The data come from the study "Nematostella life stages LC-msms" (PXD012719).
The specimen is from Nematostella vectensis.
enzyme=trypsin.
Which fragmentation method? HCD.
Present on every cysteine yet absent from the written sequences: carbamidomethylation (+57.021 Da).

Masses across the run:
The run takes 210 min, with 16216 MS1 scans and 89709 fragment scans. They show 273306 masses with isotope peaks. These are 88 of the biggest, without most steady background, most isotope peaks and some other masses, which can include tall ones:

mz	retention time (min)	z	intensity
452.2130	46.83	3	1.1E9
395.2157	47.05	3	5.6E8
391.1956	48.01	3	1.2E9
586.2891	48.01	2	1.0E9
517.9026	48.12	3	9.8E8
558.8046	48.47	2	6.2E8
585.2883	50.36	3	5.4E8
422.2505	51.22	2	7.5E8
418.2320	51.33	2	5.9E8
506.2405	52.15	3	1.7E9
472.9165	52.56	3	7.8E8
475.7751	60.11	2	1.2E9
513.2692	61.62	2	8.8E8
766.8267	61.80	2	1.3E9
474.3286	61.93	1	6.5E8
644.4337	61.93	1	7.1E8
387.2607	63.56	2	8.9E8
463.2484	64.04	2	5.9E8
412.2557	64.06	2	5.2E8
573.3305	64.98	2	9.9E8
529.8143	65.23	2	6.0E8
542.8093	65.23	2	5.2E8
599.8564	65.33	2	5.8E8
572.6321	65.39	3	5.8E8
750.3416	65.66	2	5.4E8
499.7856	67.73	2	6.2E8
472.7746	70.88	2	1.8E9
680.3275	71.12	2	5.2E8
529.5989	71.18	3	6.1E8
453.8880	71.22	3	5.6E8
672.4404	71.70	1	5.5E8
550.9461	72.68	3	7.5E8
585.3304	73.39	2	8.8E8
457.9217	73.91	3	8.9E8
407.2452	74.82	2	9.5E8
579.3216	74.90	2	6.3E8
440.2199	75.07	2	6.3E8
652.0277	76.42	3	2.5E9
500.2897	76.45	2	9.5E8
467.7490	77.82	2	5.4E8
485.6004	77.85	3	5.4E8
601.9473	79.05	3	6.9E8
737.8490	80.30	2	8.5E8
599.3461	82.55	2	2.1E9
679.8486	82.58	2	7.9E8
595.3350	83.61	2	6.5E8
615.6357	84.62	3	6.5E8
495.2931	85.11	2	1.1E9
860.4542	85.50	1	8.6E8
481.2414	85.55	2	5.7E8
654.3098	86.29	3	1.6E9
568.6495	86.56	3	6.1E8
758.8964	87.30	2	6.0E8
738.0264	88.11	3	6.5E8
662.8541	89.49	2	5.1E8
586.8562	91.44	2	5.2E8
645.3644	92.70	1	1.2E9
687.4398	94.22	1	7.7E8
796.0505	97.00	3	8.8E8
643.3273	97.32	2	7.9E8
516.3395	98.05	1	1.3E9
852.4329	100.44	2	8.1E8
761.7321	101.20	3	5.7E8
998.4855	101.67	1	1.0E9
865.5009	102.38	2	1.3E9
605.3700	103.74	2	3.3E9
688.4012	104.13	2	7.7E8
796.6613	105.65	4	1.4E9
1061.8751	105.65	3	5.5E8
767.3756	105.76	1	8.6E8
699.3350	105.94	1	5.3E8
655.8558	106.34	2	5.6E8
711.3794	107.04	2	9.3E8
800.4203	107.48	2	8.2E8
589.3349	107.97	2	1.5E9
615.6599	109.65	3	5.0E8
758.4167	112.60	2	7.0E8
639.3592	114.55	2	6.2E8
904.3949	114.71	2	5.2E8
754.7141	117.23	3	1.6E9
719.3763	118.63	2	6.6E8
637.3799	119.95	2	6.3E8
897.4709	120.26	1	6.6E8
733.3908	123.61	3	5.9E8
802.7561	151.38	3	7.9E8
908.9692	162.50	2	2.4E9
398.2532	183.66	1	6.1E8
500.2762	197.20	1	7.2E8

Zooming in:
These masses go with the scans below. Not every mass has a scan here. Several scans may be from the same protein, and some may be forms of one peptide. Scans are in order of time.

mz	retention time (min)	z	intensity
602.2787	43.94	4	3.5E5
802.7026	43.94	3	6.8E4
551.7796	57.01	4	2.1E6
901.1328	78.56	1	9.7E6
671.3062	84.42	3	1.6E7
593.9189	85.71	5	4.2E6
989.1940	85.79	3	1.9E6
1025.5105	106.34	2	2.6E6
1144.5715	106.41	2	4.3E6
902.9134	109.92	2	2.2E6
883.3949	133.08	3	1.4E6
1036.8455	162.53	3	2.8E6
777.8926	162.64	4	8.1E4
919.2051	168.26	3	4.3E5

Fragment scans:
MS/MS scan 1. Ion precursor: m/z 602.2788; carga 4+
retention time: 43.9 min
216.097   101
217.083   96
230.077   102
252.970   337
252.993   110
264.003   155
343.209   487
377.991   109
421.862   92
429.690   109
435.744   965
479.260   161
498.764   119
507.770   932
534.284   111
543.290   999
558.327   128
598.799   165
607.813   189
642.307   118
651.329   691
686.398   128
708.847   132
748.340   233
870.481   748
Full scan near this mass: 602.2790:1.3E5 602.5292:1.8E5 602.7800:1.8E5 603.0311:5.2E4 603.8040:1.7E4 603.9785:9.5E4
What each peak is:
y3+ 343.209
y6+ 686.398
y8+ 870.481
y8++ 435.744
y9++ 479.260
y10++ 507.770
y11++ 543.290
y12++ 607.813
y13++ 651.329
y14++ 708.847
b7+ 748.340
y10-H2O++ 498.764
y11-H2O++ 534.284
y12-H2O++ 598.799
b8-H2O++ 429.690
SQ internal 216.097
SE internal 217.083
ND internal 230.077
Peptide call: CSKPSTSQNDSEAGSPSQSKPAR (confidence 99%)
Protein: Uncharacterized protein (NEMVEDRAFT_v1g242212, A7S1K1)

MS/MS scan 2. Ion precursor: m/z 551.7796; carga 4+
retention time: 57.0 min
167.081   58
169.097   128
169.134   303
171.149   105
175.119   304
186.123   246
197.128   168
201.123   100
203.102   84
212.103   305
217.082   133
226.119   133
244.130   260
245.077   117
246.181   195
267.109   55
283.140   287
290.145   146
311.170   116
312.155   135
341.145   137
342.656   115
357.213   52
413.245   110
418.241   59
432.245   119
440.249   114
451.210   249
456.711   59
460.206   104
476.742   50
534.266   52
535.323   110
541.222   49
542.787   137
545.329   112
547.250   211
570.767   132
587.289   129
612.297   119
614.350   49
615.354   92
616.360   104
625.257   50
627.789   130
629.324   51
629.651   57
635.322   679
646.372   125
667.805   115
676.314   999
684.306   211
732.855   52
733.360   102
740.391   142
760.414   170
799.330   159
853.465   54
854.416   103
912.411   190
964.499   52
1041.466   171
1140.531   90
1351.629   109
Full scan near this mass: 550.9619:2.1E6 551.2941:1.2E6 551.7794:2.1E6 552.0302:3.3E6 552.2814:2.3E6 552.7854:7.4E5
What each peak is:
y1+ 175.119
y2+ 290.145
y4+ 547.250
y5+ 684.306
y5++ 342.656
y6+ 799.330
y7+ 912.411
y7++ 456.711
y8+ 1041.466
y9+ 1140.531
y9++ 570.767
y10++ 627.789
y11+ 1351.629
y11++ 676.314
y11+++ 451.210
y12++ 732.855
y14++ 854.416
y16+++ 635.322
y16++++ 476.742
b6+ 612.297
b7+ 740.391
y11-NH3++ 667.805
b3-H2O+ 283.140
b8-H2O++ 418.241
PV-CO internal 169.134
GK internal 186.123
PV internal 197.128
PN internal 212.103
ED-CO internal 217.082
DK internal 244.130
ED internal 245.077
PNV internal 311.170
PVD internal 312.155
DKL internal 357.213
KPVD internal 440.249
Peptide call: DGKPVDKLPNVELDHQEDR (confidence 99%)
Protein: Ig-like domain-containing protein (NEMVEDRAFT_v1g80763, A7RGM1)

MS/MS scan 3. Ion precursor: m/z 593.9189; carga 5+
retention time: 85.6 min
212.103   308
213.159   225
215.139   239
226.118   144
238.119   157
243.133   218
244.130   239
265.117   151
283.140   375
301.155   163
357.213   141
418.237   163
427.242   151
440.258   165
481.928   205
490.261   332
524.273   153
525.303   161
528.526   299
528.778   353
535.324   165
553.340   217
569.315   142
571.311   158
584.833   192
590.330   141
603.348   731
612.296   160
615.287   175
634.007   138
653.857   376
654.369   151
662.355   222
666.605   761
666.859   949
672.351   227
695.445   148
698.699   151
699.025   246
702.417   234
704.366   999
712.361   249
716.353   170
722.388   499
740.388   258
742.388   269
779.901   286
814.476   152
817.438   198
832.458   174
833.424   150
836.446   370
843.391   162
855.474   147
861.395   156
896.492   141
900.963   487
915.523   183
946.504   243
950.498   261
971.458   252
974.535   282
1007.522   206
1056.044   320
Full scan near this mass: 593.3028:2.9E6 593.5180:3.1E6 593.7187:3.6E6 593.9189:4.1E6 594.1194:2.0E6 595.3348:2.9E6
What each peak is:
y8++ 525.303
y10++ 653.857
y11++ 722.388
y11+++ 481.928
y12++ 779.901
y13++ 836.446
y14++ 900.963
y15++ 950.498
y15+++ 634.007
y16++ 1007.522
y17++ 1056.044
y17+++ 704.366
b6+ 612.296
b7+ 740.388
b8++ 427.242
b3-H2O+ 283.140
b8-H2O++ 418.237
b10-NH3++ 524.273
DKL internal 357.213
Peptide call: DGKPVDKLPNVELDHQEDRYILTIR at M+2 (confidence 99%)
Protein: Ig-like domain-containing protein (NEMVEDRAFT_v1g80763, A7RGM1)

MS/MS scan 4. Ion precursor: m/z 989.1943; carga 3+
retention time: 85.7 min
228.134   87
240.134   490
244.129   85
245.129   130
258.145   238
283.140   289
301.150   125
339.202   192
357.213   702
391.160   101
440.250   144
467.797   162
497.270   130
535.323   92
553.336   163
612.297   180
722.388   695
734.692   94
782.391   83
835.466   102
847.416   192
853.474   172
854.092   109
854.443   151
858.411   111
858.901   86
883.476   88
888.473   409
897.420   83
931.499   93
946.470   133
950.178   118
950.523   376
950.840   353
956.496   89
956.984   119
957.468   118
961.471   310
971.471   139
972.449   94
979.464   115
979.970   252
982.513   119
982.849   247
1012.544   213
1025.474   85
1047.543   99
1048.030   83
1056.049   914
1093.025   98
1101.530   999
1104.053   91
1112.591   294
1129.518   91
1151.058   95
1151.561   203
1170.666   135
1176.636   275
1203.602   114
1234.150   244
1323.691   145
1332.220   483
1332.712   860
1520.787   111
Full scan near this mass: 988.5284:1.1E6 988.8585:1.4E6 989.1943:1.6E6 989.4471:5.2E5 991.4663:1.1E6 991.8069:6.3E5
What each peak is:
y7++ 467.797
y11++ 722.388
y17++ 1056.049
y18++ 1112.591
y19++ 1176.636
y20++ 1234.150
y22++ 1332.220
y22+++ 888.473
y24+++ 950.178
b3+ 301.150
b5+ 497.270
b6+ 612.297
b8+ 853.474
b9+ 950.523
b14+ 1520.787
y22-NH3++ 1323.691
b3-H2O+ 283.140
b5-H2O++ 240.134
b8-H2O+ 835.466
b10-NH3+ 1047.543
p-H2O+++ 982.513
p-NH3+++ 982.849
DK internal 244.129
DKL internal 357.213
KPVD internal 440.250
PVDKL internal 553.336
y22++ 13C 1332.712
Peptide call: DGKPVDKLPNVELDHQEDRYILTIR at M+2 (confidence 90%)
Protein: Ig-like domain-containing protein (NEMVEDRAFT_v1g80763, A7RGM1)

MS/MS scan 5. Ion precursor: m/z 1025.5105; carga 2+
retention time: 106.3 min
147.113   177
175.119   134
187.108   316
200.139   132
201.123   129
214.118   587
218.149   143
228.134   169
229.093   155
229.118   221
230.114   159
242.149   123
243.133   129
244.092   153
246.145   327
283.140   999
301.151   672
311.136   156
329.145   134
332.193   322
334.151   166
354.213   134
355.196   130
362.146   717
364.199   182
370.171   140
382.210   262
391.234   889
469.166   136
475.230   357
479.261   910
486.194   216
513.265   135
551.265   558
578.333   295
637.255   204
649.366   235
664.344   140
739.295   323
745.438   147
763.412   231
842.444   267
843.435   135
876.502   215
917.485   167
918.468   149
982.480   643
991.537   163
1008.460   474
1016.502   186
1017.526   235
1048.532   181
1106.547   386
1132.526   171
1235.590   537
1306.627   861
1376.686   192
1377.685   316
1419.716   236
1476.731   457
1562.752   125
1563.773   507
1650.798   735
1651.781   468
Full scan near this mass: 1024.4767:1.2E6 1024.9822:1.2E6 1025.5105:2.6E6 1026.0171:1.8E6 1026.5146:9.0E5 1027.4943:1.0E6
What each peak is:
y1+ 147.113
y2+ 218.149
y3+ 332.193
y4+ 479.261
y5+ 578.333
y6+ 649.366
y7+ 763.412
y8+ 876.502
y10+ 1106.547
y11+ 1235.590
y12+ 1306.627
y13+ 1419.716
y14+ 1476.731
y15+ 1563.773
y16+ 1650.798
b2+ 214.118
b3+ 301.151
y2-H2O+ 200.139
y2-NH3+ 201.123
b3-H2O+ 283.140
b4-H2O+ 382.210
p-H2O++ 1016.502
SV internal 187.108
LN internal 228.134
DL internal 229.118
GLA internal 242.149
Peptide call: VNSVSSGLAEDDLNAVFNAK (confidence 99%)
Protein: Citramalyl-CoA lyase, mitochondrial (NEMVEDRAFT_v1g179528, A7RLV7)

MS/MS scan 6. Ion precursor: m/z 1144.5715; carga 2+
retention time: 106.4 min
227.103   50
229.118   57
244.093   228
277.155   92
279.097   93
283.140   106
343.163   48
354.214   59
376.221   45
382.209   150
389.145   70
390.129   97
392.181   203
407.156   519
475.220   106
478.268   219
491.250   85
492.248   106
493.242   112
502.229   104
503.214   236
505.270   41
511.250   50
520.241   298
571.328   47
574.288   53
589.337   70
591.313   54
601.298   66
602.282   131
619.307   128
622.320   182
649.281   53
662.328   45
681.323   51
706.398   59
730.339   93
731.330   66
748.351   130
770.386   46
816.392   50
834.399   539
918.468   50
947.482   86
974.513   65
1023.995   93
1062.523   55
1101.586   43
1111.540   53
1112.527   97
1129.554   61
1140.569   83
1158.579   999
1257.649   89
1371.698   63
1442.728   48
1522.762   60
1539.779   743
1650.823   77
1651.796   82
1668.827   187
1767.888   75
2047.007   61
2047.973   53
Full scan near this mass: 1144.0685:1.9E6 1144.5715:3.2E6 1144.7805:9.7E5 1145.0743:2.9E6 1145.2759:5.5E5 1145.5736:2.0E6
What each peak is:
y4+ 478.268
y6+ 622.320
y8+ 834.399
y9+ 947.482
y11+ 1158.579
y12+ 1257.649
y13+ 1371.698
y14+ 1442.728
y15+ 1539.779
y15++ 770.386
y16+ 1668.827
y17+ 1767.888
b2+ 244.093
b3+ 407.156
b4+ 520.241
b5+ 619.307
b6+ 748.351
b10+ 1129.554
y2-NH3+ 277.155
y8-H2O+ 816.392
y11-H2O+ 1140.569
y15-NH3+ 1522.762
y16-H2O+ 1650.823
y16-NH3+ 1651.796
b3-H2O+ 389.145
b3-NH3+ 390.129
b4-H2O+ 502.229
b4-NH3+ 503.214
b5-H2O+ 601.298
b5-NH3+ 602.282
b6-H2O+ 730.339
b6-NH3+ 731.330
b10-H2O+ 1111.540
b10-NH3+ 1112.527
a4+ 492.248
a5+ 591.313
EP internal 227.103
VE internal 229.118
DY internal 279.097
PAN internal 283.140
YLV internal 376.221
PANV internal 382.209
DYL internal 392.181
DYLV internal 491.250
Peptide call: QDYLVEPANVPNLPDGSPSFK at M+1 (confidence 99%)
Protein: RRM domain-containing protein (NEMVEDRAFT_v1g244049, A7SAW4)

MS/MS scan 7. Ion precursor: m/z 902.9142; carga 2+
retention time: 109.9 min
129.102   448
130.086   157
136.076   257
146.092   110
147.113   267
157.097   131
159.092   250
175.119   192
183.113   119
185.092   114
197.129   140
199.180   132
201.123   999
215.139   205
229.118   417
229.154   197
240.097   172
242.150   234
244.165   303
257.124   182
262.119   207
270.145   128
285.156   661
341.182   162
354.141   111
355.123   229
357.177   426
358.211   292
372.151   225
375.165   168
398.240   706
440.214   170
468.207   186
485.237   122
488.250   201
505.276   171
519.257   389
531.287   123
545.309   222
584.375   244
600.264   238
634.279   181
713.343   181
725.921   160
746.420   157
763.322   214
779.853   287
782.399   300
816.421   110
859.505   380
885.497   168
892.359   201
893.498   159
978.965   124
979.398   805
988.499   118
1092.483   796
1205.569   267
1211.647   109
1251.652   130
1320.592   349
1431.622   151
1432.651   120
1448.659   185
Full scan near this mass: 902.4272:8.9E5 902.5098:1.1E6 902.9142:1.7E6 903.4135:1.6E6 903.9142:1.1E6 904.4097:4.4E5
What each peak is:
y1+ 147.113
y4+ 519.257
y5+ 634.279
y6+ 763.322
y7+ 892.359
y8+ 979.398
y9+ 1092.483
y10+ 1205.569
y11+ 1320.592
y12+ 1448.659
b2+ 229.118
b3+ 357.177
b4+ 485.237
b5+ 600.264
b6+ 713.343
y1-H2O+ 129.102
y1-NH3+ 130.086
y12-NH3+ 1431.622
y13-H2O++ 779.853
b4-NH3+ 468.207
a2+ 201.123
IQ internal 242.150
QQ internal 257.124
QQD internal 372.151
imm(W) 159.092
Peptide call: DIQQDILSEEDGWEK (confidence 99%)
Protein: Uncharacterized protein (NEMVEDRAFT_v1g242212, A7S1K1)

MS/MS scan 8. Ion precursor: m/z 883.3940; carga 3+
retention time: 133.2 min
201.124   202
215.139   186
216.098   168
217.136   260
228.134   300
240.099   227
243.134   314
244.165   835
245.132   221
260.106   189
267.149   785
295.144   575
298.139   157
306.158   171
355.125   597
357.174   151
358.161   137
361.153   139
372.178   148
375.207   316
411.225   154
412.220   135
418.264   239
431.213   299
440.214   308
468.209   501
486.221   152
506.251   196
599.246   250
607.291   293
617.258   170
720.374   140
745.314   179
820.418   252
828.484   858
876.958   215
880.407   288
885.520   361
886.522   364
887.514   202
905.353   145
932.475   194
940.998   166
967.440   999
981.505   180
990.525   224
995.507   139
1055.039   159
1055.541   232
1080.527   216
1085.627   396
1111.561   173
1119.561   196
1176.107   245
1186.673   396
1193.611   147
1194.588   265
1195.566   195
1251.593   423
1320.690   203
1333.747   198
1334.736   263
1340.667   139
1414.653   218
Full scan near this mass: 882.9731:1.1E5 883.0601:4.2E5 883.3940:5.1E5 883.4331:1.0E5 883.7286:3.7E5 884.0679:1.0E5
What each peak is:
y2+ 244.165
y3+ 375.207
y4+ 506.251
y5+ 607.291
y6+ 720.374
y7+ 880.407
y8+ 967.440
y9+ 1080.527
y10+ 1194.588
y11+ 1251.593
y12+ 1414.653
b4+ 486.221
b5+ 617.258
b6+ 745.314
b7+ 905.353
y5-H2O++ 295.144
b2-H2O+ 240.099
b3-H2O+ 355.125
b4-H2O+ 468.209
b5-H2O+ 599.246
QDL internal 357.174
CLS internal 361.153
Peptide call: EQDLMQCLSQYGNISCITMMPK at M+1 (confidence 98%)
Protein: RRM domain-containing protein (NEMVEDRAFT_v1g244049, A7SAW4)

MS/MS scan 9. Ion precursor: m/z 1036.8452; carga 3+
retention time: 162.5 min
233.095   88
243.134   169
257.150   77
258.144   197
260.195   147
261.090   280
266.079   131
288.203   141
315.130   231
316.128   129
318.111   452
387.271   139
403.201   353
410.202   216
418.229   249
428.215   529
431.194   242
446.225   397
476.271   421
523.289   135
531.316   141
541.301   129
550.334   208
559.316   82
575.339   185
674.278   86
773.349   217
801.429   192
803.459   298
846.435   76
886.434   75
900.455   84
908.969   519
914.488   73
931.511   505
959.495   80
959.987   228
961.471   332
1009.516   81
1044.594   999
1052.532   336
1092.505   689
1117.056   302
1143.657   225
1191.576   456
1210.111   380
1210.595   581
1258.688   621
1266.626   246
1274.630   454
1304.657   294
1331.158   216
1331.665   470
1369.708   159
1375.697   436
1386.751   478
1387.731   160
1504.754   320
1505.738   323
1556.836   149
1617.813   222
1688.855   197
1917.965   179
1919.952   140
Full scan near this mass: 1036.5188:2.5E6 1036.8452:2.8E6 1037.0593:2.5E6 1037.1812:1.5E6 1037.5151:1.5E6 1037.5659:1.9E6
What each peak is:
y2+ 288.203
y3+ 387.271
y4+ 550.334
y6+ 801.429
y7+ 961.471
y8+ 1092.505
y9+ 1191.576
y10+ 1304.657
y11+ 1375.697
y12+ 1504.754
y13+ 1617.813
y14+ 1688.855
y15++ 908.969
y16+ 1917.965
y16++ 959.495
y18++ 1052.532
y19++ 1117.056
y20++ 1210.111
y21++ 1274.630
y22++ 1331.158
b5+ 446.225
b6+ 559.316
y15-NH3++ 900.455
b4-H2O+ 315.130
b5-H2O+ 428.215
b6-H2O+ 541.301
a5+ 418.229
a6+ 531.316
IE internal 243.134
SGL internal 258.144
EW internal 316.128
y22++ 13C 1331.665
Peptide call: TSSGLIEWESVTQALEALVMCNHYVIR at M+2 (confidence 90%)
Protein: RRM domain-containing protein (NEMVEDRAFT_v1g244049, A7SAW4)

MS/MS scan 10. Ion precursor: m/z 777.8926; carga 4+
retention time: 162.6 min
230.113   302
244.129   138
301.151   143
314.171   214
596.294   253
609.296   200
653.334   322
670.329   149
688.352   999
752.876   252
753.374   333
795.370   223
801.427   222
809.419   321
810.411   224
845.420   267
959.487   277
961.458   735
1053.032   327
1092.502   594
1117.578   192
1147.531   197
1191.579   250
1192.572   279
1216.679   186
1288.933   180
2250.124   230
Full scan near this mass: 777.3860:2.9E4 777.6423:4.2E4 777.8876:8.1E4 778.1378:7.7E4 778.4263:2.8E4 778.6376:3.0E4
What each peak is:
y6+ 801.427
y7+ 961.458
y8+ 1092.502
y9+ 1191.579
y9++ 596.294
y12++ 752.876
y13++ 809.419
y16++ 959.487
b7+ 688.352
TQ internal 230.113
TQA internal 301.151
ALE internal 314.171
y12++ 13C 753.374
Peptide call: TSSGLIEWESVTQALEALVMCNHYVIR at M+2 (confidence 90%)
Protein: RRM domain-containing protein (NEMVEDRAFT_v1g244049, A7SAW4)

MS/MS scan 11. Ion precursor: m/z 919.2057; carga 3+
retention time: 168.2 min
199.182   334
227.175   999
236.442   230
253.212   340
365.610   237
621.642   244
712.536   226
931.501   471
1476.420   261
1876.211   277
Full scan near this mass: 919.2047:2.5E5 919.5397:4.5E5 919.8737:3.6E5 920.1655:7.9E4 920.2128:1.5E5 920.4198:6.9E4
What each peak is:
y16++ 931.501
b2+ 227.175
a2+ 199.182
Peptide call: ILLITIINPQYVVTTDILHTIFSK (confidence 60%); or something else (confidence 40%)
Protein: RRM domain-containing protein (NEMVEDRAFT_v1g244049, A7SAW4), if the peptide is right

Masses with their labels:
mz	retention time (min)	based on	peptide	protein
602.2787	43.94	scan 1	CSKPSTSQNDSEAGSPSQSKPAR	Uncharacterized protein (A7S1K1)
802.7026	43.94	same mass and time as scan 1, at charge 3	CSKPSTSQNDSEAGSPSQSKPAR	Uncharacterized protein (A7S1K1)
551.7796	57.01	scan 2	DGKPVDKLPNVELDHQEDR	Ig-like domain-containing protein (A7RGM1)
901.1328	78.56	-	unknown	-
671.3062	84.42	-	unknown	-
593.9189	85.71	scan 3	DGKPVDKLPNVELDHQEDRYILTIR at M+2	Ig-like domain-containing protein (A7RGM1)
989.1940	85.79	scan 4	DGKPVDKLPNVELDHQEDRYILTIR at M+2	Ig-like domain-containing protein (A7RGM1)
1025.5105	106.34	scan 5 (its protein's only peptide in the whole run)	VNSVSSGLAEDDLNAVFNAK	Citramalyl-CoA lyase, mitochondrial (A7RLV7) (rests on one peptide)
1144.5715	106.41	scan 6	QDYLVEPANVPNLPDGSPSFK at M+1	RRM domain-containing protein (A7SAW4)
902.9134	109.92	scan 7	DIQQDILSEEDGWEK	Uncharacterized protein (A7S1K1)
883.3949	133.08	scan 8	EQDLMQCLSQYGNISCITMMPK at M+1	RRM domain-containing protein (A7SAW4)
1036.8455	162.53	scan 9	TSSGLIEWESVTQALEALVMCNHYVIR at M+2	RRM domain-containing protein (A7SAW4)
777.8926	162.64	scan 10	TSSGLIEWESVTQALEALVMCNHYVIR at M+2	RRM domain-containing protein (A7SAW4)
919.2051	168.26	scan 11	ILLITIINPQYVVTTDILHTIFSK (uncertain)	RRM domain-containing protein (A7SAW4), if the peptide is right

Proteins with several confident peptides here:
- Scans 1 and 7: 2 peptides of Uncharacterized protein (NEMVEDRAFT_v1g242212, A7S1K1). These scans cover residues 269-283 and 1307-1329 of its 1350 residues.
- Scans 2, 3 and 4: 2 peptides of Ig-like domain-containing protein (NEMVEDRAFT_v1g80763, A7RGM1). These scans cover residues 506-530 of its 551 residues.
- Scans 6, 8, 9 and 10: 3 peptides of RRM domain-containing protein (NEMVEDRAFT_v1g244049, A7SAW4). These scans cover residues 61-82, 378-398 and 466-492 of its 513 residues. Scan 11 may belong here too.